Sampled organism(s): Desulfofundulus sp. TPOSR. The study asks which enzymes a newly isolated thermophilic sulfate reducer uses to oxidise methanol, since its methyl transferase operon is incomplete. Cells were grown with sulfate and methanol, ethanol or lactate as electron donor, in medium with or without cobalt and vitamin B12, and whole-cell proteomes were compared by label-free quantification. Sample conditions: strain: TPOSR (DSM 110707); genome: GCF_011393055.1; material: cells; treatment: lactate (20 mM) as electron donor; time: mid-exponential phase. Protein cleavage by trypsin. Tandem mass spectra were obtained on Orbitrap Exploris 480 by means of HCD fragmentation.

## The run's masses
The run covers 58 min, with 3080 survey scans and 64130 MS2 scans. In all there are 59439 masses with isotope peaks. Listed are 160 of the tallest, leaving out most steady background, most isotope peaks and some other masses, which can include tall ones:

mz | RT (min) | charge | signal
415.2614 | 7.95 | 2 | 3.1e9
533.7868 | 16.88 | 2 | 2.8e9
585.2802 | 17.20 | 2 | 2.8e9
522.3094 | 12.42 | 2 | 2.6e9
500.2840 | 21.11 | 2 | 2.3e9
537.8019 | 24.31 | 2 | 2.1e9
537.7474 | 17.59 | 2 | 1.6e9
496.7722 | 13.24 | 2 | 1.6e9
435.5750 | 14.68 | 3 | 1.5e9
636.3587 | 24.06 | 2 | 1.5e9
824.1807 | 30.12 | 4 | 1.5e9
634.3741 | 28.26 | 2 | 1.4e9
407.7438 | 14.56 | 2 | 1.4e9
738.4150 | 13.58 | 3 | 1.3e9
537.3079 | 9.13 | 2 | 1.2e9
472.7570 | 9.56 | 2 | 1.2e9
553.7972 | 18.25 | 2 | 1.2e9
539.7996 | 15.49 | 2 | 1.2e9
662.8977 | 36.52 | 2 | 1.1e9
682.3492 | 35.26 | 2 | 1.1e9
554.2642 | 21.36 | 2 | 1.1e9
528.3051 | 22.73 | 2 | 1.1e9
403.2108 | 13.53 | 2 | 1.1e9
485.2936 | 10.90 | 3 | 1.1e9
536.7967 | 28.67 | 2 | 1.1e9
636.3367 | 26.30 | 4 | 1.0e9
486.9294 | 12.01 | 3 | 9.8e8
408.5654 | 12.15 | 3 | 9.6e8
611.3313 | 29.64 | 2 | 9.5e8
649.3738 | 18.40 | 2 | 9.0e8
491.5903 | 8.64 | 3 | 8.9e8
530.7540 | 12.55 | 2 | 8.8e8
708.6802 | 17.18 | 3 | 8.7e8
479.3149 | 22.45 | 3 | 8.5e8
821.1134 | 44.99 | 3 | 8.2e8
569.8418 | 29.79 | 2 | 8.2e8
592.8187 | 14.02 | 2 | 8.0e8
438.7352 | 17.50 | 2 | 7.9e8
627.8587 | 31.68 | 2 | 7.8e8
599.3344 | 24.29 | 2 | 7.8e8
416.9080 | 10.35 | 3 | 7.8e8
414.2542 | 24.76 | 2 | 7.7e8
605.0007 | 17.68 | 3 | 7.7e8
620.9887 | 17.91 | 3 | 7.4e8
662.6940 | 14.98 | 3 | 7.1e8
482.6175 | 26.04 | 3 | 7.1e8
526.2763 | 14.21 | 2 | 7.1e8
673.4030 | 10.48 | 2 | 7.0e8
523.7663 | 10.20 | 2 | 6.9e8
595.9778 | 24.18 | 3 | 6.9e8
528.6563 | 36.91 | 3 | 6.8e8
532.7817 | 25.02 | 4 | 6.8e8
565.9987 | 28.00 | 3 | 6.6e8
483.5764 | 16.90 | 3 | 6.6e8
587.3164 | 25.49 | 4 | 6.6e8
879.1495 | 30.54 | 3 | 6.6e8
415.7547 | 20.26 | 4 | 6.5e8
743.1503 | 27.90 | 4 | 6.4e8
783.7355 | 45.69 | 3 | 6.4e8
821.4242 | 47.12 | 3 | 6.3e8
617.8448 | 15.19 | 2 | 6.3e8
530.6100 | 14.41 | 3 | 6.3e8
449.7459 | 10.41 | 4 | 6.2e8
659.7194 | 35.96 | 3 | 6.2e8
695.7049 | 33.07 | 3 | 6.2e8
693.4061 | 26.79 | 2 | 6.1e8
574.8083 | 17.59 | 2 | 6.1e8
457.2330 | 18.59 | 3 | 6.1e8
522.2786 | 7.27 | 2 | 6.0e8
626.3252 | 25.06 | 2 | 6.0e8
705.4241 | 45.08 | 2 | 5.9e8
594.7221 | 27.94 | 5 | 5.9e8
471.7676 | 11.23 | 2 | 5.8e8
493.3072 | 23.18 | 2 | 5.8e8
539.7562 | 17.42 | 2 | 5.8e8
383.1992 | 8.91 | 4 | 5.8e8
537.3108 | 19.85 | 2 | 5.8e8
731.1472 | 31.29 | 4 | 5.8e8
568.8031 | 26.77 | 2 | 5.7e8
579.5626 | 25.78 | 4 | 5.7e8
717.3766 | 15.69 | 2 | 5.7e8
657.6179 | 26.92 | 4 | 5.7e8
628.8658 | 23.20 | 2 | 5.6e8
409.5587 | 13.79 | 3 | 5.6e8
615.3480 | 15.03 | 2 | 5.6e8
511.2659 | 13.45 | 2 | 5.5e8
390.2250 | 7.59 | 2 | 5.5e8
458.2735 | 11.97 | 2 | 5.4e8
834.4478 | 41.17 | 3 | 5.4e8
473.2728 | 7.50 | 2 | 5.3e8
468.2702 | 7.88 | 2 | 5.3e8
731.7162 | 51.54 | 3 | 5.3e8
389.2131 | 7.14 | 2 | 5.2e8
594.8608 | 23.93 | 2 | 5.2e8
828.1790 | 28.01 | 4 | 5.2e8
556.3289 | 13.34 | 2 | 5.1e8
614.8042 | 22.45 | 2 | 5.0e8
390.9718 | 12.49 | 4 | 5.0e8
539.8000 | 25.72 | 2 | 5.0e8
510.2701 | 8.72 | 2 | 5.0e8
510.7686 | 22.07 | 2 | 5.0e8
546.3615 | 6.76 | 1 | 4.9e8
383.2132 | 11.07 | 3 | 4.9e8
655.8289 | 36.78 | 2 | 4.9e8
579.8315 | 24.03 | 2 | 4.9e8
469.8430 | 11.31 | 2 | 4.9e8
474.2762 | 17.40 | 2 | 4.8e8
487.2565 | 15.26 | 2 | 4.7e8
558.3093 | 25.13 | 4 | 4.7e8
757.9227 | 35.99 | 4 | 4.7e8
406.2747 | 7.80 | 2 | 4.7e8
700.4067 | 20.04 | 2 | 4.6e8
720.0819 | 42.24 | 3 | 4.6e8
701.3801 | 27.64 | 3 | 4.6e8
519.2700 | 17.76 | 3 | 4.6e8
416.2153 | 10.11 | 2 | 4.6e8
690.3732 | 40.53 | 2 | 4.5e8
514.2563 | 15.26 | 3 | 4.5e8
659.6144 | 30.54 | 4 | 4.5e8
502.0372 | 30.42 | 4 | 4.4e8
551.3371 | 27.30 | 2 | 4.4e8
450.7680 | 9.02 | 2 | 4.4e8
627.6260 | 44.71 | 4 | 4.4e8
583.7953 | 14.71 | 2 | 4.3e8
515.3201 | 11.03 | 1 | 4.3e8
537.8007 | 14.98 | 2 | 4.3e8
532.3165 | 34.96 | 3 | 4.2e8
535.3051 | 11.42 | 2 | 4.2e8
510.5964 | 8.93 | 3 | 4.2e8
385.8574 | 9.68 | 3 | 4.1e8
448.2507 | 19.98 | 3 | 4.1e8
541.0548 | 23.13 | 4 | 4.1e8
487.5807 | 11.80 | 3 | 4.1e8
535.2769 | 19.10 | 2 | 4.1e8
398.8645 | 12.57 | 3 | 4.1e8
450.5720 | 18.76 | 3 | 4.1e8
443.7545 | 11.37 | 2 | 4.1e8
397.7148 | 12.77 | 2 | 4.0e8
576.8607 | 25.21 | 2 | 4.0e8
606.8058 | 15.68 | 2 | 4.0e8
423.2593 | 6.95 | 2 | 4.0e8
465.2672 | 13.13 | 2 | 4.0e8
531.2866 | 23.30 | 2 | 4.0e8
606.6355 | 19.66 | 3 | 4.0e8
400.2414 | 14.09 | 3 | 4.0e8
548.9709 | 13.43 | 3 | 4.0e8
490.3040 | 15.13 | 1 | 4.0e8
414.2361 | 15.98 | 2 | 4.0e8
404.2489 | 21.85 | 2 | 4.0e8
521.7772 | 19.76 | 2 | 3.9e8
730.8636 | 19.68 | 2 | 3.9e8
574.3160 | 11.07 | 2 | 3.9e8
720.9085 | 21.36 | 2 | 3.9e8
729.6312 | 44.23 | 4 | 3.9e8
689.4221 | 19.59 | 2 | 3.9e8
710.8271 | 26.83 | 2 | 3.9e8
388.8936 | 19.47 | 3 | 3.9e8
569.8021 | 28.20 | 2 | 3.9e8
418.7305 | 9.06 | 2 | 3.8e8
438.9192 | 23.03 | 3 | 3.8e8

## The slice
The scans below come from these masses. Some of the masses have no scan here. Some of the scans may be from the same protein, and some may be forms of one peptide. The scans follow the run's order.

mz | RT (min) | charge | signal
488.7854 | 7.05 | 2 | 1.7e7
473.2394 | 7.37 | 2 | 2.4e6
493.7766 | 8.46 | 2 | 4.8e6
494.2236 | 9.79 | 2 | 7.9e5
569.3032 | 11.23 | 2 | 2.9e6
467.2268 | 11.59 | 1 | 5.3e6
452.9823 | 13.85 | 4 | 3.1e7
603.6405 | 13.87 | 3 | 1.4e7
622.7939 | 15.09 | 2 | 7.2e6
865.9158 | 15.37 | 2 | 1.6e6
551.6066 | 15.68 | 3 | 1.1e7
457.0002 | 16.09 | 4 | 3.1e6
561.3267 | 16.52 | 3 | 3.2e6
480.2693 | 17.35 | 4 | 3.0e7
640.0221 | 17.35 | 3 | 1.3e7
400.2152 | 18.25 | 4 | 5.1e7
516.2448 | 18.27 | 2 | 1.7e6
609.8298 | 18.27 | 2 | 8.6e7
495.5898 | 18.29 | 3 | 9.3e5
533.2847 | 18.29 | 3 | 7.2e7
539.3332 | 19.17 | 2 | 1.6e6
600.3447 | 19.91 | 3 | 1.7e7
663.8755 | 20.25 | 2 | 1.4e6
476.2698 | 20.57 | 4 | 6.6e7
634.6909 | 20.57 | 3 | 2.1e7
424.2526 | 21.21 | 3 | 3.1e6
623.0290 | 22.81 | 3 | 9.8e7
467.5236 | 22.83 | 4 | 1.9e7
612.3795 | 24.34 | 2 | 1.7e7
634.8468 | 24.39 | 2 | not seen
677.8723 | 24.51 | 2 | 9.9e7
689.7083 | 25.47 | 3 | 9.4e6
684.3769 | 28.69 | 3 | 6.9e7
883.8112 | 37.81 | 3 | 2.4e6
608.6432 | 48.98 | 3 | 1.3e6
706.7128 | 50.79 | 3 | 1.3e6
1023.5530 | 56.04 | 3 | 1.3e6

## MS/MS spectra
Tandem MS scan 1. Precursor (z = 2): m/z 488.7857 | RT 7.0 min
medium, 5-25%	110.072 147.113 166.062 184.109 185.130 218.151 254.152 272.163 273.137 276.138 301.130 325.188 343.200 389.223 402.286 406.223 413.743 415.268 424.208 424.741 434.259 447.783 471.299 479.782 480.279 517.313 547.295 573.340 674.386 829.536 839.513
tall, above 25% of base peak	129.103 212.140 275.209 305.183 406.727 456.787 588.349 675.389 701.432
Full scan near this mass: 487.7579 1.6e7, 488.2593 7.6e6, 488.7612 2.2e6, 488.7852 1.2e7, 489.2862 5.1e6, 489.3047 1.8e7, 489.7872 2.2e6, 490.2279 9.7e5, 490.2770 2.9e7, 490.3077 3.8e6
Interpreted peaks: 147.113 (y1 +K) | 402.286 (y3 +RV) | 517.313 (y4 +D) | 588.349 (y5 +A) | 701.432 (y6 +L) | 829.536 (y7 +K) | 415.268 (y7++) | 276.138 (b2 +M[+15.9949]K) | 389.223 (b3 +L) | 129.103 (y1-H2O) | 212.140 (b2-CH4SO) | 406.727 (b7-H2O++) | 456.787 (parent-CH4SO++) | 479.782 (parent-H2O++) | 480.279 (parent-H2O++ M+1)
Ranking:
  M[+15.9949]KLADRVK [99%]
Source protein: Aminotransferase (SAMN02745219_00479, A0A1M6BQT0, Desulfofundulus thermosubterraneus)

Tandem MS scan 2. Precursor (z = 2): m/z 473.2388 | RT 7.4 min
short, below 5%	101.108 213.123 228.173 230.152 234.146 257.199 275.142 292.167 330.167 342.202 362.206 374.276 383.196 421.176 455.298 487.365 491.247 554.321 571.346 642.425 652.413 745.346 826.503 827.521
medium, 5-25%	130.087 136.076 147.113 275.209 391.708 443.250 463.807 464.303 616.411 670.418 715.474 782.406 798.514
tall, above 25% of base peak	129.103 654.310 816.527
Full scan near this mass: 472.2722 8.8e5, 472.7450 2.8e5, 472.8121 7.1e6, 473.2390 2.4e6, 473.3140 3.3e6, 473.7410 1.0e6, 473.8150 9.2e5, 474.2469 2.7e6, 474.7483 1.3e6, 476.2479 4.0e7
Interpreted peaks: 147.113 (y1 +K) | 234.146 (y2 +S) | 362.206 (y3 +Q) | 491.247 (y4 +E) | 654.310 (y5 +Y) | 782.406 (y6 +K) | 391.708 (y6++) | 292.167 (b2 +YK) | 129.103 (y1-H2O) | 130.087 (y1-NH3) | 383.196 (y6-NH3++) | 275.142 (b2-NH3) | 421.176 (int(YEQ)) | 101.108 (imm(K)) | 136.076 (imm(Y))
Ranking:
  YKYEQSK [99%]
Source protein: Translation initiation factor IF-3 (infC, A0A1M6F777, Desulfofundulus thermosubterraneus)
Another precursor seems to contribute: KTVELVKK/2 at m/z 472.81, with 230.152 (b2) | 275.209 (y2) | 374.276 (y3) | 487.365 (y4) | 571.346 (b5) | 670.418 (b6) | 715.474 (y6) | 798.514 (b7) | 816.527 (y7)

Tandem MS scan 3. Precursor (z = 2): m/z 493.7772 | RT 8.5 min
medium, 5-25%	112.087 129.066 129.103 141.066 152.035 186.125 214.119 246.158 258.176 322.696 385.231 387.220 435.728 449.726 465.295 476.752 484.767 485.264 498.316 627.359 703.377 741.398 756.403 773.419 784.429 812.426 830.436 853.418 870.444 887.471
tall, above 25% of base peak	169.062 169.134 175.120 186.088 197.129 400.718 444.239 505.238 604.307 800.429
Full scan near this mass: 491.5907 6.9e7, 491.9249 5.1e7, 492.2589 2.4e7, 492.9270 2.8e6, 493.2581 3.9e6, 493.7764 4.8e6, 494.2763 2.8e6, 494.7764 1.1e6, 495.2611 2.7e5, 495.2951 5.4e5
Interpreted peaks: 175.120 (y1 +R) | 246.158 (y2 +A) | 258.176 (y4++ +IR) | 322.696 (y5++ +E) | 773.419 (y6 +E) | 387.220 (y6++) | 887.471 (y7 +N) | 444.239 (y7++) | 214.119 (b2 +VN) | 741.398 (b6) | 812.426 (b7 +A) | 385.231 (y3-NH3) | 498.316 (y4-NH3) | 627.359 (y5-NH3) | 756.403 (y6-NH3) | 870.444 (y7-NH3) | 435.728 (y7-NH3++) | 186.125 (a2) | 784.429 (a7) | 484.767 (parent-H2O++) | 485.264 (parent-NH3++) | 112.087 (imm(R-NH3))
Ranking:
  VNEEIRAR [99%]
Source protein: Translation initiation factor IF-3 (infC, A0A1M6F777, Desulfofundulus thermosubterraneus)

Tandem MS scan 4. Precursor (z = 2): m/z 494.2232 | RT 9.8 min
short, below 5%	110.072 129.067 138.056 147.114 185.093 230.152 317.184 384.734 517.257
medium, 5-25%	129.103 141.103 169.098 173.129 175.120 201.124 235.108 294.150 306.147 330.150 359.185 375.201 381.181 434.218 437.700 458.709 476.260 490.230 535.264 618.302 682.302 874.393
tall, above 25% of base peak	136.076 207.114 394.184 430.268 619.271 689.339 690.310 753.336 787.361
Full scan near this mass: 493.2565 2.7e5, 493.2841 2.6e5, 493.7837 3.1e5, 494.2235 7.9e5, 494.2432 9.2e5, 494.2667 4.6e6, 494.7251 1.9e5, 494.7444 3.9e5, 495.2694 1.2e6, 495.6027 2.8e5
Interpreted peaks: 175.120 (y1 +R) | 434.218 (y3 +GW[+15.9949]) | 535.264 (y4 +T) | 682.302 (y5 +M[+15.9949]) | 753.336 (y6 +A) | 458.709 (y7++ +Y) | 235.108 (b2 +AY) | 306.147 (b3 +A) | 359.185 (y2-H2O) | 517.257 (y4-H2O) | 618.302 (y5-CH4SO) | 689.339 (y6-CH4SO) | 490.230 (b5-CH4SO) | 207.114 (a2) | 136.076 (imm(Y))
Ranking:
  AYAM[+15.9949]TGW[+15.9949]R [75%]
Source protein: Aminotransferase (SAMN02745219_00479, A0A1M6BQT0, Desulfofundulus thermosubterraneus), if the peptide is right

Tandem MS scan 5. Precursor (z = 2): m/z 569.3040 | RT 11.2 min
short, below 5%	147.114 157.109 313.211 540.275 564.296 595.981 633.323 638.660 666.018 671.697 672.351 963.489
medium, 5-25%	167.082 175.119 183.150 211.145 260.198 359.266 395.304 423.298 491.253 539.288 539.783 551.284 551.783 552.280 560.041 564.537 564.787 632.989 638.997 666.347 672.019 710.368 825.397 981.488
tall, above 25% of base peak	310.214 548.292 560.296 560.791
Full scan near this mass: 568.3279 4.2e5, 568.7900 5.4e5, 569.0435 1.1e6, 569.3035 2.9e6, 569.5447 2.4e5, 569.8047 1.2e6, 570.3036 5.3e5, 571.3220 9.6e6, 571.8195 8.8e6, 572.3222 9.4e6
Interpreted peaks: 175.119 (y1 +R) | 710.368 (y5) | 825.397 (y6 +D) | 491.253 (y7++ +R) | 313.211 (b2 +RR) | 963.489 (b7) | 157.109 (y1-H2O) | 560.296 (parent-H2O++) | 560.791 (parent-NH3++)
Ranking:
  RRDYMLQR [99%]
Source protein: Aminotransferase (SAMN02745219_00479, A0A1M6BQT0, Desulfofundulus thermosubterraneus)

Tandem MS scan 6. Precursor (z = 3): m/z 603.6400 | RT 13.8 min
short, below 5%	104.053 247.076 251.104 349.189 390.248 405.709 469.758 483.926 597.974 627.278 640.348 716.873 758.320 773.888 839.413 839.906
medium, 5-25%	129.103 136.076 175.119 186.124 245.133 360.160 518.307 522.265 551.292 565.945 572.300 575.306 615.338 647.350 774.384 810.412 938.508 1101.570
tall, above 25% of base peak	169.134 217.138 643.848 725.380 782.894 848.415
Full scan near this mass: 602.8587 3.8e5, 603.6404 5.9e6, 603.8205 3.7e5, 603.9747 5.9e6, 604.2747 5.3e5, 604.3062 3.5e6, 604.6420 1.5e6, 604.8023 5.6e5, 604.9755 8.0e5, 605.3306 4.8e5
Interpreted peaks: 175.119 (y1 +R) | 390.248 (y3 +SK) | 518.307 (y4 +Q) | 647.350 (y5 +E) | 810.412 (y6 +Y) | 405.709 (y6++) | 938.508 (y7 +K) | 469.758 (y7++) | 1101.570 (y8 +Y) | 551.292 (y8++) | 615.338 (y9++ +K) | 643.848 (y10++ +G) | 725.380 (y11++ +Y) | 483.926 (y11+++) | 782.894 (y12++ +D) | 522.265 (y12+++) | 848.415 (y13++ +M) | 565.945 (y13+++) | 245.133 (b2 +LM) | 360.160 (b3 +D) | 716.873 (y11-NH3++) | 773.888 (y12-H2O++) | 774.384 (y12-NH3++) | 839.413 (y13-H2O++) | 839.906 (y13-NH3++) | 217.138 (a2) | 186.124 (int(GK)) | 247.076 (int(MD)) | 349.189 (int(YGK)) | 104.053 (imm(M)) | 136.076 (imm(Y))
Ranking:
  LMDYGKYKYEQSKR [99%]
Source protein: Translation initiation factor IF-3 (infC, A0A1M6F777, Desulfofundulus thermosubterraneus)

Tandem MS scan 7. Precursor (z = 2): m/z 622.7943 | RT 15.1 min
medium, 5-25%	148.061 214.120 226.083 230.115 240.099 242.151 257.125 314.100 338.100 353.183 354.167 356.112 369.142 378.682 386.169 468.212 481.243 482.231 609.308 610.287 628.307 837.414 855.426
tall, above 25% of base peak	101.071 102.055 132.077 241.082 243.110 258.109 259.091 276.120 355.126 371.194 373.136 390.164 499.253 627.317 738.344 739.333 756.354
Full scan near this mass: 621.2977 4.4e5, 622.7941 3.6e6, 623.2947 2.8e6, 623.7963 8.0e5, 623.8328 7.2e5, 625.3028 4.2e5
Interpreted peaks: 148.061 (y1 +E) | 276.120 (y2 +Q) | 390.164 (y3 +N) | 258.109 (b2 +QE) | 371.194 (b3 +I) | 499.253 (b4 +Q) | 627.317 (b5 +Q) | 756.354 (b6 +E) | 855.426 (b7 +V) | 259.091 (y2-NH3) | 373.136 (y3-NH3) | 240.099 (b2-H2O) | 241.082 (b2-NH3) | 353.183 (b3-H2O) | 354.167 (b3-NH3) | 481.243 (b4-H2O) | 482.231 (b4-NH3) | 609.308 (b5-H2O) | 610.287 (b5-NH3) | 738.344 (b6-H2O) | 739.333 (b6-NH3) | 837.414 (b7-H2O) | 101.071 (a1) | 230.115 (a2) | 214.120 (int(VN)) | 242.151 (int(IQ)) | 243.110 (int(NQ)) | 257.125 (int(QQ)) | 386.169 (int(QQE)) | 102.055 (imm(E))
Ranking:
  QEIQQEVNQE [99%]
Source protein: Translation initiation factor IF-3 (infC, A0A1M6F777, Desulfofundulus thermosubterraneus)

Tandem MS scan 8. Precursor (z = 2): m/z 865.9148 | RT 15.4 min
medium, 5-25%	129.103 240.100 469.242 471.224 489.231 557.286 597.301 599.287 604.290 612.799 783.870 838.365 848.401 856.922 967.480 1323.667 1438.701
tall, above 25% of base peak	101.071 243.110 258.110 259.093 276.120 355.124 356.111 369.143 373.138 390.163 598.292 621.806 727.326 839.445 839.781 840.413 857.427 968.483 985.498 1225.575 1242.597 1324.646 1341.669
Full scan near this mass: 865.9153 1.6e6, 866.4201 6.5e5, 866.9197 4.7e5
Compared with scan 7, the neutral mass is about 486.24 Da heavier. The peaks in common include that scan's b2, y2 and y3. Moved by the same mass: scan 7's b4 to 985.498 (b8 here), b6 to 1242.597 (b10 here), b7 to 1341.669 (b11 here).
Interpreted peaks: 276.120 (y2 +QE) | 390.163 (y3 +N) | 489.231 (y4 +V) | 258.110 (b2 +QE) | 985.498 (b8) | 557.286 (b9++ +Q) | 1242.597 (b10 +E) | 621.806 (b10++) | 1341.669 (b11 +V) | 259.093 (y2-NH3) | 373.138 (y3-NH3) | 471.224 (y4-H2O) | 240.100 (b2-H2O) | 469.242 (b4-H2O) | 597.301 (b5-H2O) | 598.292 (b5-NH3) | 727.326 (b6-NH3) | 840.413 (b7-NH3) | 967.480 (b8-H2O) | 968.483 (b8-NH3) | 1225.575 (b10-NH3) | 612.799 (b10-H2O++) | 1323.667 (b11-H2O) | 1324.646 (b11-NH3) | 1438.701 (b12-NH3) | 783.870 (b13-NH3++) | 101.071 (a1) | 243.110 (int(NQ))
Ranking:
  QETKQEIQQEVNQE [99%]
Source protein: Translation initiation factor IF-3 (infC, A0A1M6F777, Desulfofundulus thermosubterraneus)

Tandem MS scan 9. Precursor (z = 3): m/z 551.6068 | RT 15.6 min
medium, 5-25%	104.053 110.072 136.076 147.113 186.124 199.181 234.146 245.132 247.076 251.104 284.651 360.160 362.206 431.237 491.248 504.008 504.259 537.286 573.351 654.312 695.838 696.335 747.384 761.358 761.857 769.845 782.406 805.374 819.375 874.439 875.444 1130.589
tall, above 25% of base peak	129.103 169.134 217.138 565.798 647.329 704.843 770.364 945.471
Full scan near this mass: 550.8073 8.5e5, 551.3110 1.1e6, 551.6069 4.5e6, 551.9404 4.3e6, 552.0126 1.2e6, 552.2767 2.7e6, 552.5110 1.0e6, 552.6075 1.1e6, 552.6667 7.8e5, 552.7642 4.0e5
Compared with scan 6, this peptide measures about 156.10 Da lighter. Shared peaks include scan 6's b2 and b3. Moved by the same mass: scan 6's y3 to 234.146 (y2 here), y4 to 362.206 (y3 here), y5 to 491.248 (y4 here), y6 to 654.312 (y5 here), y7 to 782.406 (y6 here).
Interpreted peaks: 147.113 (y1 +K) | 234.146 (y2 +S) | 362.206 (y3 +Q) | 491.248 (y4 +E) | 654.312 (y5 +Y) | 782.406 (y6 +K) | 945.471 (y7 +Y) | 537.286 (y8++ +K) | 1130.589 (y9 +G) | 565.798 (y9++) | 647.329 (y10++ +Y) | 704.843 (y11++ +D) | 770.364 (y12++ +M) | 245.132 (b2 +LM) | 360.160 (b3 +D) | 129.103 (y1-H2O) | 695.838 (y11-H2O++) | 696.335 (y11-NH3++) | 761.358 (y12-H2O++) | 761.857 (y12-NH3++) | 217.138 (a2) | 186.124 (int(GK)) | 247.076 (int(MD)) | 104.053 (imm(M)) | 136.076 (imm(Y))
Ranking:
  LMDYGKYKYEQSK [99%]
Source protein: Translation initiation factor IF-3 (infC, A0A1M6F777, Desulfofundulus thermosubterraneus)

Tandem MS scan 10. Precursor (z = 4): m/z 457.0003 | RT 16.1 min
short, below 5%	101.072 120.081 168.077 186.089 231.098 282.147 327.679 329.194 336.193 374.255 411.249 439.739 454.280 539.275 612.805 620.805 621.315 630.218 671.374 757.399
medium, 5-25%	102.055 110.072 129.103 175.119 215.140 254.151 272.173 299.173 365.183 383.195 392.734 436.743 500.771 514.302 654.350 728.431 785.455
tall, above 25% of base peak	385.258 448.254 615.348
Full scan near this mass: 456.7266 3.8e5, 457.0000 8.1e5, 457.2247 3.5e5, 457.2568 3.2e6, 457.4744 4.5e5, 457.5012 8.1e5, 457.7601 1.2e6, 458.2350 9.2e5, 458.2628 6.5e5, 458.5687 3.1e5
Interpreted peaks: 175.119 (y1 +R) | 374.255 (y3 +KA) | 500.771 (y8++) | 454.280 (b4) | 539.275 (b9++) | 612.805 (b10++ +F) | 620.805 (y10-H2O++) | 101.072 (imm(Q)) | 102.055 (imm(E)) | 110.072 (imm(H)) | 120.081 (imm(F))
Ranking:
  LRPSIEEHDFQVKAR [90%]
Source protein: Translation initiation factor IF-3 (infC, A0A1M6F777, Desulfofundulus thermosubterraneus)

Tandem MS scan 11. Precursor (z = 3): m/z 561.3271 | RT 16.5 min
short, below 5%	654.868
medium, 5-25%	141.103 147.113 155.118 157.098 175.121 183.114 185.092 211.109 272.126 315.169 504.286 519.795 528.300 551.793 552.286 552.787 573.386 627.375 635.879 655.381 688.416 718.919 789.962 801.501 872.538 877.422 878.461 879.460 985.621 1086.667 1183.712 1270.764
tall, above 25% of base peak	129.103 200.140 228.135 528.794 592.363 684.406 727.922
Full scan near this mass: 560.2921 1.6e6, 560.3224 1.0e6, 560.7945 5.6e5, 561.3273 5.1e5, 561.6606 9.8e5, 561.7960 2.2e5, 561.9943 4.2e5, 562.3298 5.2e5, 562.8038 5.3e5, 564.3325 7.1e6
Interpreted peaks: 147.113 (y1 +K) | 573.386 (y5) | 688.416 (y6 +D) | 801.501 (y7 +I) | 872.538 (y8 +A) | 985.621 (y9 +L) | 1086.667 (y10 +T) | 1183.712 (y11 +P) | 592.363 (y11++) | 1270.764 (y12 +S) | 635.879 (y12++) | 684.406 (y13++ +P) | 727.922 (y14++ +S) | 228.135 (b2 +NI) | 315.169 (b3 +S) | 129.103 (y1-H2O) | 627.375 (y12-NH3++) | 718.919 (y14-H2O++) | 211.109 (b2-NH3) | 200.140 (a2) | 157.098 (int(SP-CO)) | 185.092 (int(SP)) | 272.126 (int(SPS))
Ranking:
  NISPSPTLAIDARAKK [99%]
Source protein: Aminotransferase (SAMN02745219_00479, A0A1M6BQT0, Desulfofundulus thermosubterraneus)

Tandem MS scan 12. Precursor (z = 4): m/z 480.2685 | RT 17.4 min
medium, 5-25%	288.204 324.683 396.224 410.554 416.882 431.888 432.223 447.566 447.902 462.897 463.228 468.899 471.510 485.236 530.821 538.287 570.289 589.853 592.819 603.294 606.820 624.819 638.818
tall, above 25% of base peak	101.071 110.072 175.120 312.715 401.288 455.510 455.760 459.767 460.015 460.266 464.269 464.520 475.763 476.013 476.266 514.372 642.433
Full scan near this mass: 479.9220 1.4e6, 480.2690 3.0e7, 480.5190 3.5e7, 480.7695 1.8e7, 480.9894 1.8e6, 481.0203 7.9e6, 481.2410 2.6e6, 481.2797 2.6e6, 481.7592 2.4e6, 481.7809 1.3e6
Interpreted peaks: 175.120 (y1 +R) | 288.204 (y2 +L) | 401.288 (y3 +L) | 514.372 (y4 +L) | 642.433 (y5 +Q) | 589.853 (y10++) | 603.294 (b5) | 485.236 (b8++ +HTQ) | 570.289 (b10++ +LG) | 638.818 (b11++ +H) | 468.899 (b12+++ +Q) | 530.821 (y9-NH3++) | 464.269 (parent-CH4SO++++) | 475.763 (parent-H2O++++) | 476.013 (parent-NH3++++) | 101.071 (imm(Q)) | 110.072 (imm(H)) | 464.520 (parent-CH4SO++++ M+1) | 476.266 (parent-NH3++++ M+1)
Ranking:
  GREIM[+15.9949]HTQLGHQLLLR [99%]
Source protein: Translation initiation factor IF-3 (infC, A0A1M6F777, Desulfofundulus thermosubterraneus)

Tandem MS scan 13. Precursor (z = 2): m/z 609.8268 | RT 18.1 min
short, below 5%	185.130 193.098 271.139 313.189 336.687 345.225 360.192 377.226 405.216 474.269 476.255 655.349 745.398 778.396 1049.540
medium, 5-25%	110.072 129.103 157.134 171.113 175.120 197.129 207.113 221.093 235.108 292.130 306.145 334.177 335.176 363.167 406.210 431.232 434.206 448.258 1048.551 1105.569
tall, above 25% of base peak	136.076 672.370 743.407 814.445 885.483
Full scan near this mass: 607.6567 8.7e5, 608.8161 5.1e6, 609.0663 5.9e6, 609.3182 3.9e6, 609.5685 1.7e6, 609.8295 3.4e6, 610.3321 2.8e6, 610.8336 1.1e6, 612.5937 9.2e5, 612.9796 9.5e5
Interpreted peaks: 672.370 (y6) | 336.687 (y6++) | 743.407 (y7 +A) | 814.445 (y8 +A) | 885.483 (y9 +A) | 1048.551 (y10 +Y) | 1105.569 (y11 +G) | 171.113 (b2 +IG) | 334.177 (b3 +Y) | 405.216 (b4 +A) | 476.255 (b5 +A) | 129.103 (y1-H2O) | 655.349 (y6-NH3) | 377.226 (a4) | 136.076 (imm(Y))
Ranking:
  IGYAAAPT[+27.9949]EVAK [30%]
Source protein: Aminotransferase (SAMN02745219_00479, A0A1M6BQT0, Desulfofundulus thermosubterraneus), if the peptide is right

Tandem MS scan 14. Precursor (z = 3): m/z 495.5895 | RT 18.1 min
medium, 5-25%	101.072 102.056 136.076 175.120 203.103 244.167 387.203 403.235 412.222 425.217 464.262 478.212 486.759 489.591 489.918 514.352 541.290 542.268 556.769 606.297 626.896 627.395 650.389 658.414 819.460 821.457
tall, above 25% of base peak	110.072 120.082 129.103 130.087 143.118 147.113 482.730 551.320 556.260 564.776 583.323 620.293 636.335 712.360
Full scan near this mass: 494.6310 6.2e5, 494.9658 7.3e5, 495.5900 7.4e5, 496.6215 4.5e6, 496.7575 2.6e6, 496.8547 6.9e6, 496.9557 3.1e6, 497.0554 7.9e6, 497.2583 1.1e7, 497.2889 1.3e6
Interpreted peaks: 147.113 (y1 +K) | 636.335 (y5) | 387.203 (y6++ +H) | 583.323 (b5) | 712.360 (b6 +E) | 425.217 (b7++ +H) | 482.730 (b8++ +D) | 556.260 (b9++ +F) | 620.293 (b10++ +Q) | 129.103 (y1-H2O) | 130.087 (y1-NH3) | 489.591 (parent-H2O+++) | 489.918 (parent-NH3+++) | 101.072 (imm(Q)) | 102.056 (imm(E)) | 110.072 (imm(H)) | 120.082 (imm(F))
Ranking:
  RPSIEEHDFQVK [99%]
Source protein: Translation initiation factor IF-3 (infC, A0A1M6F777, Desulfofundulus thermosubterraneus)

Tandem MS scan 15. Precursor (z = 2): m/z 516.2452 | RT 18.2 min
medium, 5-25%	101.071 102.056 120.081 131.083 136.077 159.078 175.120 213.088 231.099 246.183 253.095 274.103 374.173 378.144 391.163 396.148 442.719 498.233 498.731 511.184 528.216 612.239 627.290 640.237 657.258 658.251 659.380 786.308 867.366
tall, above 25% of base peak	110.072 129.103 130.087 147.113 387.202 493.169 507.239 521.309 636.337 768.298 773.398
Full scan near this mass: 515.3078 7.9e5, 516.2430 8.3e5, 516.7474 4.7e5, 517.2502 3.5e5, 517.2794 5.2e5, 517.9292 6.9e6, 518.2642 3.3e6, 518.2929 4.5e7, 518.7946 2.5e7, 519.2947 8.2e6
Relative to scan 14, this peptide measures about 453.27 Da lighter. The two peak together, so the shorter may have broken off the longer in the ion source. Shared peaks include that scan's y1, y5 and y6++.
Interpreted peaks: 147.113 (y1 +K) | 246.183 (y2 +V) | 521.309 (y4 +FQ) | 636.337 (y5 +D) | 773.398 (y6 +H) | 387.202 (y6++) | 396.148 (b3 +EEH) | 511.184 (b4 +D) | 658.251 (b5 +F) | 786.308 (b6 +Q) | 129.103 (y1-H2O) | 130.087 (y1-NH3) | 442.719 (y7-H2O++) | 378.144 (b3-H2O) | 493.169 (b4-H2O) | 640.237 (b5-H2O) | 768.298 (b6-H2O) | 867.366 (b7-H2O) | 102.056 (a1) | 231.099 (a2) | 507.239 (parent-H2O++) | 253.095 (int(HD)) | 391.163 (int(DFQ)) | 101.071 (imm(Q)) | 110.072 (imm(H)) | 120.081 (imm(F))
Ranking:
  EEHDFQVK [99%]
Source protein: Translation initiation factor IF-3 (infC, A0A1M6F777, Desulfofundulus thermosubterraneus)

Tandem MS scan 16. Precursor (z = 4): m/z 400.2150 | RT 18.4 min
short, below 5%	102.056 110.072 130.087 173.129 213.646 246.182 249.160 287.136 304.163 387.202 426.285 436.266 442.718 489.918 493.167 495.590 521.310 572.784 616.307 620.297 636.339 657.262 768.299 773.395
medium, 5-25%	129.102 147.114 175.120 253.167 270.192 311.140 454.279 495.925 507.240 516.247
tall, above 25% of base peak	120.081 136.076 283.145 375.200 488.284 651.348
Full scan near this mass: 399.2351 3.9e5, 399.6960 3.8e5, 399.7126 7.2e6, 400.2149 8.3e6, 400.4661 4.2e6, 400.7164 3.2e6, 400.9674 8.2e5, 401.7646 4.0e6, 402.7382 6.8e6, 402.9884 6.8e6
Against scan 14, the neutral mass is about 113.08 Da heavier. The peaks in common include that scan's y1, y5 and y6++.
Interpreted peaks: 147.114 (y1 +K) | 246.182 (y2 +V) | 521.310 (y4 +FQ) | 636.339 (y5 +D) | 773.395 (y6 +H) | 387.202 (y6++) | 516.247 (y8++ +EE) | 572.784 (y9++ +I) | 616.307 (y10++ +S) | 495.590 (y12+++ +RP) | 270.192 (b2 +LR) | 454.279 (b4 +PS) | 129.102 (y1-H2O) | 130.087 (y1-NH3) | 442.718 (y7-H2O++) | 507.240 (y8-H2O++) | 253.167 (b2-NH3) | 175.120 (b3-H2O++) | 436.266 (b4-H2O) | 426.285 (a4) | 102.056 (imm(E)) | 110.072 (imm(H)) | 120.081 (imm(F)) | 495.925 (y12+++ M+1)
Ranking:
  LRPSIEEHDFQVK [99%]
Source protein: Translation initiation factor IF-3 (infC, A0A1M6F777, Desulfofundulus thermosubterraneus)

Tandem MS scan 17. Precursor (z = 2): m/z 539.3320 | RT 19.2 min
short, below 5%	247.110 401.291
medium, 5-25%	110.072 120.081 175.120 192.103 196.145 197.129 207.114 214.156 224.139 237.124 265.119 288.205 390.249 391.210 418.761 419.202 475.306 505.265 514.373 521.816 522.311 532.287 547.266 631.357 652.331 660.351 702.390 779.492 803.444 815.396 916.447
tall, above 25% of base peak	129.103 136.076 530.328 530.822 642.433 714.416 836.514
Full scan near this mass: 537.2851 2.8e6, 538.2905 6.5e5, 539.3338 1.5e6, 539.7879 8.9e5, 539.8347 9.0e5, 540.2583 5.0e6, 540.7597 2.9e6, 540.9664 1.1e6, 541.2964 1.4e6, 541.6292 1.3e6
Relative to scan 12, this peptide measures about 840.40 Da lighter. Recurring here: that scan's y1, y2, y3, y4 and y5.
Interpreted peaks: 175.120 (y1 +R) | 288.205 (y2 +L) | 401.291 (y3 +L) | 514.373 (y4 +L) | 642.433 (y5 +Q) | 779.492 (y6 +H) | 390.249 (y6++) | 836.514 (y7 +G) | 418.761 (y7++) | 475.306 (y8++ +L) | 224.139 (b2-H2O) | 419.202 (b4-NH3) | 547.266 (b5-NH3) | 660.351 (b6-NH3) | 214.156 (a2) | 530.328 (parent-H2O++) | 530.822 (parent-NH3++) | 110.072 (imm(H))
Ranking:
  QLGHQLLLR [99%]
Source protein: Translation initiation factor IF-3 (infC, A0A1M6F777, Desulfofundulus thermosubterraneus)

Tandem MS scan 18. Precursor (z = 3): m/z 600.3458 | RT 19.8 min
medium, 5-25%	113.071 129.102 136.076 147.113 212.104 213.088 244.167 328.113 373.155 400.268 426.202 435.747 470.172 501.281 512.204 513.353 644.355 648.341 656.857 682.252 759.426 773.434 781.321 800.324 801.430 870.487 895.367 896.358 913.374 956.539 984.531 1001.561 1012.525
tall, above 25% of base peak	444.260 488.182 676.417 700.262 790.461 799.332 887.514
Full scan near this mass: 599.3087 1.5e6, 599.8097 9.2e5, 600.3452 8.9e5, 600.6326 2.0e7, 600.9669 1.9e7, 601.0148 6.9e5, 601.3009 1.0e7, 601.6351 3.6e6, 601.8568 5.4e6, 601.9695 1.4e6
Interpreted peaks: none made
Ranking: unknown

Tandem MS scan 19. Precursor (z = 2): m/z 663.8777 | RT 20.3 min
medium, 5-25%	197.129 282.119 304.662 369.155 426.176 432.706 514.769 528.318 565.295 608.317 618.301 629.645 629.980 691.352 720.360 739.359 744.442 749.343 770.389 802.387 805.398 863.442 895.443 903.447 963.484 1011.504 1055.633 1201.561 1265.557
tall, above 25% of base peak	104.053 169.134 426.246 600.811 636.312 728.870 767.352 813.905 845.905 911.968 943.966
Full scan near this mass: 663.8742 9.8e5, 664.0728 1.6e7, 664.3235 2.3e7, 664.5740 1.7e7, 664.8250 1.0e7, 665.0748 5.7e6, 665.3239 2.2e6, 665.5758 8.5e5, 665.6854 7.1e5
Interpreted peaks: none made
Ranking: not identified

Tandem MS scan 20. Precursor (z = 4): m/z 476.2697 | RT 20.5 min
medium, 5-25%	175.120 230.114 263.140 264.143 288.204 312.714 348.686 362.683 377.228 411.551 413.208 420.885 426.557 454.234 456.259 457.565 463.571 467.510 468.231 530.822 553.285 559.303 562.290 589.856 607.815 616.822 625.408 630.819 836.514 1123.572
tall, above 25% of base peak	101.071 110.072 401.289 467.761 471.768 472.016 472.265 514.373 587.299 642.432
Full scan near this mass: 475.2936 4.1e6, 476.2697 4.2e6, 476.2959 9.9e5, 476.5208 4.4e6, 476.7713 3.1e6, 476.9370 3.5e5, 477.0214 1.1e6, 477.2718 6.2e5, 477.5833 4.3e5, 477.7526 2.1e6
Relative to scan 12, the neutral mass is about 16.00 Da lighter. The peaks in common include scan 12's y1, y2, y3, y4, y5 and y10++. Moved by the same mass, divided by the ion's charge: scan 12's b5 to 587.299, b10++ to 562.290, b11++ to 630.819, b12+++ to 463.571.
Interpreted peaks: 175.120 (y1 +R) | 288.204 (y2 +L) | 401.289 (y3 +L) | 514.373 (y4 +L) | 642.432 (y5 +Q) | 836.514 (y7 +GH) | 589.856 (y10++ +TQL) | 456.259 (b4) | 587.299 (b5 +M) | 362.683 (b6++ +H) | 413.208 (b7++ +T) | 1123.572 (b10 +QLG) | 562.290 (b10++) | 630.819 (b11++ +H) | 420.885 (b11+++) | 463.571 (b12+++ +Q) | 625.408 (y5-NH3) | 530.822 (y9-NH3++) | 468.231 (b8-H2O++) | 553.285 (b10-H2O++) | 559.303 (a5) | 471.768 (parent-H2O++++) | 472.016 (parent-NH3++++) | 230.114 (int(TQ)) | 101.071 (imm(Q)) | 110.072 (imm(H)) | 472.265 (parent-NH3++++ M+1)
Ranking:
  GREIMHTQLGHQLLLR [99%]
Source protein: Translation initiation factor IF-3 (infC, A0A1M6F777, Desulfofundulus thermosubterraneus)

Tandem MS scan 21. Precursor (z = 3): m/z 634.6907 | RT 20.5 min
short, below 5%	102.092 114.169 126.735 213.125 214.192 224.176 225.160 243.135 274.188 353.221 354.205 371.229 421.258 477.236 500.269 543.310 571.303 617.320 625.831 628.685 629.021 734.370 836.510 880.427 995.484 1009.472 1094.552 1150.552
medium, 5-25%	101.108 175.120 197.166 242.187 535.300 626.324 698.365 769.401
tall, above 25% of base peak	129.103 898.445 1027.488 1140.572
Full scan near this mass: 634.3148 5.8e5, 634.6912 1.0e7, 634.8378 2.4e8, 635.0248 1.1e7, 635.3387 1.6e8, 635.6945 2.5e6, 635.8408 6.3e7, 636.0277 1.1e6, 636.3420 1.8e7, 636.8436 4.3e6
Interpreted peaks: 175.120 (y1 +R) | 836.510 (y7) | 477.236 (b8++) | 628.685 (parent-H2O+++) | 629.021 (parent-NH3+++)
Ranking:
  GREIMHTQLGHQLLLR [60%]
Source protein: Translation initiation factor IF-3 (infC, A0A1M6F777, Desulfofundulus thermosubterraneus), if the peptide is right
Another precursor seems to contribute: KIEEAYNFVR/2 at m/z 634.84, with 242.187 (b2) | 274.188 (y2) | 371.229 (b3) | 421.258 (y3) | 500.269 (b4) | 535.300 (y4) | 698.365 (y5) | 734.370 (b6) | 769.401 (y6) | 898.445 (y7) | 995.484 (b8) | 1027.488 (y8) | 1094.552 (b9) | 1140.572 (y9)

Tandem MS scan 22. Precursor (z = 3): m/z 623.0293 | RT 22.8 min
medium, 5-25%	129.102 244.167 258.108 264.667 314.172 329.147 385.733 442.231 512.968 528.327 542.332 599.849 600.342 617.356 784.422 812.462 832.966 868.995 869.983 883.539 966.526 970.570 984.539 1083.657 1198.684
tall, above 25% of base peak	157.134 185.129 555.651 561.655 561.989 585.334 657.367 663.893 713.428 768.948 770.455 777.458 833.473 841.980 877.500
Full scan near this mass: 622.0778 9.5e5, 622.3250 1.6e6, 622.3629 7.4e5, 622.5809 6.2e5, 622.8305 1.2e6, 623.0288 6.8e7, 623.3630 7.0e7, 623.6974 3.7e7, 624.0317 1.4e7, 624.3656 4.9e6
Interpreted peaks: 244.167 (y2 +PK) | 528.327 (y4 +RQ) | 264.667 (y4++) | 657.367 (y5 +E) | 770.455 (y6 +I) | 385.733 (y6++) | 883.539 (y7 +I) | 970.570 (y8 +S) | 1083.657 (y9 +L) | 542.332 (y9++) | 1198.684 (y10 +D) | 599.849 (y10++) | 663.893 (y11++ +K) | 713.428 (y12++ +V) | 777.458 (y13++ +Q) | 841.980 (y14++ +E) | 561.655 (y14+++) | 877.500 (y15++ +A) | 585.334 (y15+++) | 185.129 (b2 +LA) | 314.172 (b3 +E) | 442.231 (b4 +Q) | 784.422 (b7 +VKD) | 984.539 (b9 +LS) | 812.462 (b14++) | 129.102 (y1-H2O) | 768.948 (y13-NH3++) | 832.966 (y14-H2O++) | 833.473 (y14-NH3++) | 966.526 (b9-H2O) | 157.134 (a2) | 617.356 (parent-NH3+++) | 258.108 (int(EQ)) | 329.147 (int(AEQ)) | 561.989 (y14+++ M+1)
Ranking:
  LAEQVKDLSIIERQPK [99%]
Source protein: Translation initiation factor IF-3 (infC, A0A1M6F777, Desulfofundulus thermosubterraneus)

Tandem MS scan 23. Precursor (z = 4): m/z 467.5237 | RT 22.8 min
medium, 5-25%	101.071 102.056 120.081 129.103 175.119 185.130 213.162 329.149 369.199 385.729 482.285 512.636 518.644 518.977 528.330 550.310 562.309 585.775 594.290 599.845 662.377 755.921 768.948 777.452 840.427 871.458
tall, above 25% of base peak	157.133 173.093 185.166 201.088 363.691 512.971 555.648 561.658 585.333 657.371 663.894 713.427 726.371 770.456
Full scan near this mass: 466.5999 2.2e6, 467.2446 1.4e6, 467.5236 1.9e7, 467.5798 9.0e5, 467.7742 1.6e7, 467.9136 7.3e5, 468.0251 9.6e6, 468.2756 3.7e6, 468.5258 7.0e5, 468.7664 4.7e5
The same neutral mass as scan 22, in a different charge state and at about the same time. The peaks in common include that scan's y6, y6++, y10++, y11++, y12++, y13++, y14+++ and y15+++.
Interpreted peaks: 528.330 (y4) | 657.371 (y5 +E) | 770.456 (y6 +I) | 385.729 (y6++) | 599.845 (y10++) | 663.894 (y11++ +K) | 713.427 (y12++ +V) | 777.452 (y13++ +Q) | 518.644 (y13+++) | 561.658 (y14+++ +E) | 585.333 (y15+++ +A) | 185.130 (b2 +LA) | 129.103 (y1-H2O) | 768.948 (y13-NH3++) | 157.133 (a2) | 173.093 (int(AE-CO)) | 201.088 (int(AE)) | 329.149 (int(AEQ)) | 101.071 (imm(Q)) | 102.056 (imm(E)) | 518.977 (y13+++ M+1)
Ranking:
  LAEQVKDLSIIERQPK [99%]
Source protein: Translation initiation factor IF-3 (infC, A0A1M6F777, Desulfofundulus thermosubterraneus)

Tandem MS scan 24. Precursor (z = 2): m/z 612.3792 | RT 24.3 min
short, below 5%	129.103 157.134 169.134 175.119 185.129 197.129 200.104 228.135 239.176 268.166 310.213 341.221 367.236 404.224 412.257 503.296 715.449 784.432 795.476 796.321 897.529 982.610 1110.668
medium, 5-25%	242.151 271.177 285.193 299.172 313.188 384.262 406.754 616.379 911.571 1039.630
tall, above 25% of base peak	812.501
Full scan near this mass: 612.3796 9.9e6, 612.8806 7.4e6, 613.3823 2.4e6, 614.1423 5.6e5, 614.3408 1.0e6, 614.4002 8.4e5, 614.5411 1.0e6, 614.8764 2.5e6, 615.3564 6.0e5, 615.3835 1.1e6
Interpreted peaks: 175.119 (y1 +R) | 404.224 (y3 +QT) | 503.296 (y4 +V) | 616.379 (y5 +I) | 715.449 (y6 +V) | 812.501 (y7 +P) | 406.754 (y7++) | 911.571 (y8 +V) | 982.610 (y9 +A) | 1039.630 (y10 +G) | 1110.668 (y11 +A) | 185.129 (b2 +LA) | 242.151 (b3 +G) | 313.188 (b4 +A) | 412.257 (b5 +V) | 795.476 (y7-NH3) | 157.134 (a2) | 285.193 (a4) | 384.262 (a5) | 169.134 (int(VP-CO)) | 197.129 (int(VP)) | 200.104 (int(AGA)) | 228.135 (int(VQ)) | 268.166 (int(AVP)) | 299.172 (int(AGAV)) | 310.213 (int(PVI)) | 341.221 (int(IVQ)) | 367.236 (int(AVPV))
Ranking:
  LAGAVPVIVQTR [99%]
Source protein: Aminotransferase (SAMN02745219_00479, A0A1M6BQT0, Desulfofundulus thermosubterraneus)

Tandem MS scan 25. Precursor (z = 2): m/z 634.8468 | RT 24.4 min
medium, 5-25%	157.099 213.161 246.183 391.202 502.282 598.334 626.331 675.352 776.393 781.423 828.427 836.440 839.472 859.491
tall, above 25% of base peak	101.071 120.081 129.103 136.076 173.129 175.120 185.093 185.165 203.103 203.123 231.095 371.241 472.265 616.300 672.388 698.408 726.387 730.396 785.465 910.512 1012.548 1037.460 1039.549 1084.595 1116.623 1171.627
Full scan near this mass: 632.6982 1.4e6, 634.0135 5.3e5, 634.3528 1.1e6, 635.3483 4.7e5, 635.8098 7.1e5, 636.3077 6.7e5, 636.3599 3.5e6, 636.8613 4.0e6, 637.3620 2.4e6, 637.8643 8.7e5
Interpreted peaks: 175.120 (y1 +R) | 371.241 (y3 +PV) | 502.282 (y4 +M) | 672.388 (y6 +GI) | 785.465 (y7 +L) | 1084.595 (y10 +GNQ) | 1171.627 (y11 +S) | 185.093 (b2 +PS) | 598.334 (y5-NH3) | 157.099 (a2) | 626.331 (parent-NH3++) | 101.071 (imm(Q))
Ranking:
  PSGNQLGIMPVR [99%]
Source protein: Translation initiation factor IF-3 (infC, A0A1M6F777, Desulfofundulus thermosubterraneus)

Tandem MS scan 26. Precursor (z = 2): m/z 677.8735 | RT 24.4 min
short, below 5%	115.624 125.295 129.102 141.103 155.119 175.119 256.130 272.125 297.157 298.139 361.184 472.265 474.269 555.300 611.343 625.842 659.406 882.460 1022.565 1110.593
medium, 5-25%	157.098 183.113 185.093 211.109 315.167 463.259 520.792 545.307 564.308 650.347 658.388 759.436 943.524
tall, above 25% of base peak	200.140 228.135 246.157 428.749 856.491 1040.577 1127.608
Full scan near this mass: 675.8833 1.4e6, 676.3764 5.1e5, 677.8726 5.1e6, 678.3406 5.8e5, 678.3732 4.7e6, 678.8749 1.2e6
Against scan 11, this peptide measures about 327.23 Da lighter. The peaks in common include scan 11's b2 and b3. Moved by the same mass: scan 11's y5 to 246.157 (y2 here), y6 to 361.184 (y3 here), y7 to 474.269 (y4 here), y8 to 545.307 (y5 here), y9 to 658.388 (y6 here).
Interpreted peaks: 175.119 (y1 +R) | 246.157 (y2 +A) | 361.184 (y3 +D) | 474.269 (y4 +I) | 545.307 (y5 +A) | 658.388 (y6 +L) | 759.436 (y7 +T) | 856.491 (y8 +P) | 428.749 (y8++) | 943.524 (y9 +S) | 472.265 (y9++) | 1040.577 (y10 +P) | 520.792 (y10++) | 1127.608 (y11 +S) | 564.308 (y11++) | 228.135 (b2 +NI) | 315.167 (b3 +S) | 463.259 (y9-H2O++) | 1022.565 (y10-H2O) | 555.300 (y11-H2O++) | 211.109 (b2-NH3) | 297.157 (b3-H2O) | 298.139 (b3-NH3) | 200.140 (a2) | 157.098 (int(SP-CO)) | 185.093 (int(SP)) | 272.125 (int(SPS)) | 611.343 (int(PTLAID))
Ranking:
  NISPSPTLAIDAR [99%]
Source protein: Aminotransferase (SAMN02745219_00479, A0A1M6BQT0, Desulfofundulus thermosubterraneus)

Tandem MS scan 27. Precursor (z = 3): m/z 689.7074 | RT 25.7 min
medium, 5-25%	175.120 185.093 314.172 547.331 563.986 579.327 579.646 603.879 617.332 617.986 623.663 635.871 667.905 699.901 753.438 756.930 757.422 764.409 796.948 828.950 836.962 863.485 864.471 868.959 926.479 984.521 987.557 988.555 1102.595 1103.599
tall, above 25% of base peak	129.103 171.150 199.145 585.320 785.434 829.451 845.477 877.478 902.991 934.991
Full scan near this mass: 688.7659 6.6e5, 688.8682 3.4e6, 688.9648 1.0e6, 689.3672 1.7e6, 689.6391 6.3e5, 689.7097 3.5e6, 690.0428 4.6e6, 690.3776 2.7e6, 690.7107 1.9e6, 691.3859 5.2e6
Interpreted peaks: 175.120 (y1 +R) | 579.327 (y10++) | 635.871 (y11++ +L) | 699.901 (y12++ +Q) | 785.434 (y14++ +GN) | 828.950 (y15++ +S) | 877.478 (y16++ +P) | 585.320 (y16+++) | 934.991 (y17++ +D) | 623.663 (y17+++) | 984.521 (y18++ +V) | 199.145 (b2 +VV) | 314.172 (b3 +D) | 547.331 (y10-CH4SO++) | 667.905 (y12-CH4SO++) | 753.438 (y14-CH4SO++) | 796.948 (y15-CH4SO++) | 845.477 (y16-CH4SO++) | 868.959 (y16-NH3++) | 902.991 (y17-CH4SO++) | 926.479 (y17-NH3++) | 171.150 (a2) | 185.093 (int(PS)) | 829.451 (y15++ M+1)
Ranking:
  VVDPSGNQLGIM[+15.9949]PVREALR [99%]
Source protein: Translation initiation factor IF-3 (infC, A0A1M6F777, Desulfofundulus thermosubterraneus)

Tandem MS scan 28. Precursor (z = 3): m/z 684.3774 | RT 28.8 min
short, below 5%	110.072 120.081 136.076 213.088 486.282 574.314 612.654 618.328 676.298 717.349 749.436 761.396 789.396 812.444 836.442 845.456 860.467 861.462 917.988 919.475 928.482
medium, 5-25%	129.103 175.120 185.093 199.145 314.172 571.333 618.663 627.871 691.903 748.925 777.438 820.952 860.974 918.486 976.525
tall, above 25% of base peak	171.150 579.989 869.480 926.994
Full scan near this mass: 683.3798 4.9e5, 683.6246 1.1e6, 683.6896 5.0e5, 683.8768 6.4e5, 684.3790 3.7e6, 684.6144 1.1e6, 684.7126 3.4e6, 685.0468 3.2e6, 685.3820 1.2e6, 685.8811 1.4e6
Compared with scan 27, the neutral mass is about 15.99 Da lighter. Recurring here: that scan's b2, b3 and y1. Moved by the same mass, divided by the ion's charge: that scan's y10++ to 571.333, y11++ to 627.871, y12++ to 691.903, y14++ to 777.438, y15++ to 820.952.
Interpreted peaks: 175.120 (y1 +R) | 486.282 (y8++) | 571.333 (y10++ +GI) | 627.871 (y11++ +L) | 691.903 (y12++ +Q) | 748.925 (y13++ +N) | 777.438 (y14++ +G) | 820.952 (y15++ +S) | 869.480 (y16++ +P) | 579.989 (y16+++) | 926.994 (y17++ +D) | 618.328 (y17+++) | 976.525 (y18++ +V) | 199.145 (b2 +VV) | 314.172 (b3 +D) | 812.444 (y15-NH3++) | 860.467 (y16-H2O++) | 860.974 (y16-NH3++) | 917.988 (y17-H2O++) | 918.486 (y17-NH3++) | 171.150 (a2) | 185.093 (int(PS)) | 213.088 (int(DP)) | 618.663 (y17+++ M+1)
Ranking:
  VVDPSGNQLGIMPVREALR [99%]
Source protein: Translation initiation factor IF-3 (infC, A0A1M6F777, Desulfofundulus thermosubterraneus)

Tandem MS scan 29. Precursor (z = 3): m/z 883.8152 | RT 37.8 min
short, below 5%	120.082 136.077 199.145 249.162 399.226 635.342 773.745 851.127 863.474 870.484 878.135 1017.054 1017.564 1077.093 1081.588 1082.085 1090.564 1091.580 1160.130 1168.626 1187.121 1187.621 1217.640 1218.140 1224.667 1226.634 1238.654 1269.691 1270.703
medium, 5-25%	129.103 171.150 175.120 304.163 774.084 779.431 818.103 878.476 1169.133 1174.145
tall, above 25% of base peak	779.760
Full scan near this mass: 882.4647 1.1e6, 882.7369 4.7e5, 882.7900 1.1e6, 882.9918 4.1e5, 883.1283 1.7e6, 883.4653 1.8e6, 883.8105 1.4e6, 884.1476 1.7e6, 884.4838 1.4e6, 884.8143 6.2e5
Relative to scan 28, this peptide measures about 598.31 Da heavier. Recurring here: scan 28's b2 and y1. Moved by the same mass, divided by the ion's charge: scan 28's y10++ to 870.484 (y15++ here), y16++ to 1168.626 (y21++ here).
Interpreted peaks: 175.120 (y1 +R) | 304.163 (y2 +E) | 870.484 (y15++) | 1168.626 (y21++) | 199.145 (b2 +VV) | 1017.054 (b19++) | 1217.640 (y22-NH3++) | 171.150 (a2) | 878.135 (parent-NH3+++) | 878.476 (parent-NH3+++ M+1) | 1218.140 (y22-NH3++ M+1)
Ranking:
  VVDPSGNQLGIMPVREALRLAEER [90%]
Source protein: Translation initiation factor IF-3 (infC, A0A1M6F777, Desulfofundulus thermosubterraneus)

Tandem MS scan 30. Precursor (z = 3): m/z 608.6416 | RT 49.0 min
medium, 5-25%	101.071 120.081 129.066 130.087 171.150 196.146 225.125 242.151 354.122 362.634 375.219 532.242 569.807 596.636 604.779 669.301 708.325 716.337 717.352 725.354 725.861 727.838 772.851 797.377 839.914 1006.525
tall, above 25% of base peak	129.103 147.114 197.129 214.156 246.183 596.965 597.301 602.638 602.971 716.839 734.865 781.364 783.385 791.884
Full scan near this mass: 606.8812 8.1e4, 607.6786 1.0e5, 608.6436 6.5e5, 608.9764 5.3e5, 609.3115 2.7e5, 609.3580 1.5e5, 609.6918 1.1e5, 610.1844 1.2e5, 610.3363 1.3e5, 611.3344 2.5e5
Interpreted peaks: 147.114 (y1 +K) | 246.183 (y2 +V) | 375.219 (y3 +E) | 734.865 (y14++) | 791.884 (y15++ +N) | 242.151 (b2 +QI) | 129.103 (y1-H2O) | 130.087 (y1-NH3) | 725.861 (y14-H2O++) | 783.385 (y15-NH3++) | 839.914 (y16-NH3++) | 225.125 (b2-NH3) | 101.071 (a1) | 214.156 (a2) | 602.638 (parent-H2O+++) | 602.971 (parent-NH3+++) | 129.066 (int(GA))
Ranking:
  QINGASDLASLLLDEVK plus a calcium ion in place of two protons (+37.947 Da), site not determined [40%]
Source protein: Aminotransferase (SAMN02745219_00479, A0A1M6BQT0, Desulfofundulus thermosubterraneus), if the peptide is right

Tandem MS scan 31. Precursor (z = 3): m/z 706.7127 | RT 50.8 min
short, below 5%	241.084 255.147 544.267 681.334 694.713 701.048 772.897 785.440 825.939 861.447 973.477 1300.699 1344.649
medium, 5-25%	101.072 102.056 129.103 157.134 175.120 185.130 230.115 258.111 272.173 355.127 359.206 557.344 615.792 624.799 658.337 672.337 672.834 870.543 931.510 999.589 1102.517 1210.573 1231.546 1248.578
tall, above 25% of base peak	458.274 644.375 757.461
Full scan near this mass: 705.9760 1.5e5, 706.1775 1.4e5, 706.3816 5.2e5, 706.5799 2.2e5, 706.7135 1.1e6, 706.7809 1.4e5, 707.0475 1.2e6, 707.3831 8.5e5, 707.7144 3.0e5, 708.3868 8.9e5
Interpreted peaks: 175.120 (y1 +R) | 272.173 (y2 +P) | 359.206 (y3 +S) | 458.274 (y4 +V) | 557.344 (y5 +V) | 644.375 (y6 +S) | 757.461 (y7 +L) | 870.543 (y8 +L) | 999.589 (y9 +E) | 258.111 (b2 +QE) | 1248.578 (b11) | 624.799 (b11++) | 681.334 (b12++ +L) | 255.147 (y2-NH3) | 241.084 (b2-NH3) | 355.127 (b3-H2O) | 973.477 (b9-NH3) | 1102.517 (b10-NH3) | 1231.546 (b11-NH3) | 615.792 (b11-H2O++) | 1344.649 (b12-NH3) | 672.337 (b12-H2O++) | 101.072 (a1) | 230.115 (a2) | 102.056 (imm(E)) | 672.834 (b12-H2O++ M+1)
Ranking:
  QEN[+0.9840]GFKLTAEELLSVVSPR [90%]
Source protein: Aminotransferase (SAMN02745219_00479, A0A1M6BQT0, Desulfofundulus thermosubterraneus)

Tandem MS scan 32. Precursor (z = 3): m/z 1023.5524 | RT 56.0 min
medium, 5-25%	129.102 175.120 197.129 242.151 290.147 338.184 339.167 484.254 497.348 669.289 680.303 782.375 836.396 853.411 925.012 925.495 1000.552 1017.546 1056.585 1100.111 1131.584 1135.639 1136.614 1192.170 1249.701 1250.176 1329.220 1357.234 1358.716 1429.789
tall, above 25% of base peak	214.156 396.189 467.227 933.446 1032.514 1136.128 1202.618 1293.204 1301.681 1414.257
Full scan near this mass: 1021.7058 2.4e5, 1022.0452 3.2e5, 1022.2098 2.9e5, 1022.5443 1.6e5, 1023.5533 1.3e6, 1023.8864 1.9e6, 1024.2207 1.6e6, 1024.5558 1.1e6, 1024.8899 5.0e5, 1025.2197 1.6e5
Interpreted peaks: 175.120 (y1 +R) | 290.147 (y2 +D) | 680.303 (y6) | 836.396 (y8 +GV) | 933.446 (y9 +P) | 467.227 (y9++) | 1032.514 (y10 +V) | 1131.584 (y11 +V) | 1202.618 (y12 +A) | 1301.681 (y13 +V) | 1429.789 (y14 +K) | 1056.585 (y20++) | 1100.111 (y21++ +S) | 1135.639 (y22++ +A) | 1192.170 (y23++ +L) | 1249.701 (y24++ +D) | 1293.204 (y25++ +S) | 1357.234 (y27++ +GA) | 1414.257 (y28++ +N) | 242.151 (b2 +QI) | 484.254 (b5 +NGA) | 338.184 (b3-H2O) | 339.167 (b3-NH3) | 396.189 (b4-NH3) | 669.289 (b7-NH3) | 782.375 (b8-NH3) | 853.411 (b9-NH3) | 925.012 (b18-H2O++) | 925.495 (b18-NH3++) | 214.156 (a2) | 1017.546 (parent-H2O+++) | 197.129 (int(VP))
Ranking:
  QINGASDLASLLLDEVKVAVVPGVAFGDDR [99%]
Source protein: Aminotransferase (SAMN02745219_00479, A0A1M6BQT0, Desulfofundulus thermosubterraneus)

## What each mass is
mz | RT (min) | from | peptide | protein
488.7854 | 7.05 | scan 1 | M[+15.9949]KLADRVK | Aminotransferase (A0A1M6BQT0)
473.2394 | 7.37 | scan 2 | YKYEQSK | infC
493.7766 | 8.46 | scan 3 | VNEEIRAR | infC
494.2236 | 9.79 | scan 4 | AYAM[+15.9949]TGW[+15.9949]R (uncertain) | Aminotransferase (A0A1M6BQT0), if the peptide is right
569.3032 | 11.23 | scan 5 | RRDYMLQR | Aminotransferase (A0A1M6BQT0)
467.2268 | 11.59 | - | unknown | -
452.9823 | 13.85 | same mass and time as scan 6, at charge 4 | LMDYGKYKYEQSKR | infC
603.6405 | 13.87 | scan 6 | LMDYGKYKYEQSKR | infC
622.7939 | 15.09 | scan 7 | QEIQQEVNQE | infC
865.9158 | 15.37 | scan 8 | QETKQEIQQEVNQE | infC
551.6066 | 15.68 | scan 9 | LMDYGKYKYEQSK | infC
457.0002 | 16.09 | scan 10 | LRPSIEEHDFQVKAR | infC
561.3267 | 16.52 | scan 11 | NISPSPTLAIDARAKK | Aminotransferase (A0A1M6BQT0)
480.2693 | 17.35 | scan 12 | GREIM[+15.9949]HTQLGHQLLLR | infC
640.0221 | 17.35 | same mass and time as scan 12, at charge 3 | GREIM[+15.9949]HTQLGHQLLLR | infC
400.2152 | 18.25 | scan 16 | LRPSIEEHDFQVK | infC
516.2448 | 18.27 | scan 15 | EEHDFQVK | infC
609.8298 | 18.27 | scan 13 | IGYAAAPT[+27.9949]EVAK (only a guess) | Aminotransferase (A0A1M6BQT0), if the peptide is right
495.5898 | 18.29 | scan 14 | RPSIEEHDFQVK | infC
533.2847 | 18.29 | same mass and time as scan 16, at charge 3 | LRPSIEEHDFQVK | infC
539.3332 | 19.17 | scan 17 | QLGHQLLLR | infC
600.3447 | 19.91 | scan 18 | unknown | -
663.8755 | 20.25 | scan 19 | unknown | -
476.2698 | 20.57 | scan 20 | GREIMHTQLGHQLLLR | infC
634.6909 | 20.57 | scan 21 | GREIMHTQLGHQLLLR (uncertain) | infC, if the peptide is right
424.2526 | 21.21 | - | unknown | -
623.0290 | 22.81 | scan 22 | LAEQVKDLSIIERQPK | infC
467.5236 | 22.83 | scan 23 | LAEQVKDLSIIERQPK | infC
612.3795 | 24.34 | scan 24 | LAGAVPVIVQTR | Aminotransferase (A0A1M6BQT0)
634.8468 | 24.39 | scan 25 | PSGNQLGIMPVR | infC
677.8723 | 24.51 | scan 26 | NISPSPTLAIDAR | Aminotransferase (A0A1M6BQT0)
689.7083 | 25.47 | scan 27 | VVDPSGNQLGIM[+15.9949]PVREALR | infC
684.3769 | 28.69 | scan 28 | VVDPSGNQLGIMPVREALR | infC
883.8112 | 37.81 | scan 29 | VVDPSGNQLGIMPVREALRLAEER | infC
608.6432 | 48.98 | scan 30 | QINGASDLASLLLDEVK and a calcium ion in place of two protons (+37.947 Da), position not fixed by the fragments (only a guess) | Aminotransferase (A0A1M6BQT0), if the peptide is right
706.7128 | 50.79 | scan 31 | QEN[+0.9840]GFKLTAEELLSVVSPR | Aminotransferase (A0A1M6BQT0)
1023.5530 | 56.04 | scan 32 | QINGASDLASLLLDEVKVAVVPGVAFGDDR | Aminotransferase (A0A1M6BQT0)

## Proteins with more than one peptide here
- Scans 1, 5, 11, 24, 26, 31 and 32: 7 peptides of Aminotransferase (SAMN02745219_00479, A0A1M6BQT0, Desulfofundulus thermosubterraneus). These scans cover residues 1-24, 133-163, 299-306 and 340-369 of its 397 residues. Scans 4, 13 and 30 may belong here too.
- Scans 2, 3, 6, 7, 8, 9, 10, 12, 14, 15, 16, 17, 20, 22, 23, 25, 27, 28 and 29: 16 peptides of Translation initiation factor IF-3 (infC, A0A1M6F777, Desulfofundulus thermosubterraneus). These scans cover residues 21-28, 32-55, 73-86, 104-118, 138-169 and 191-204 of its 204 residues. Scan 21 may belong here too.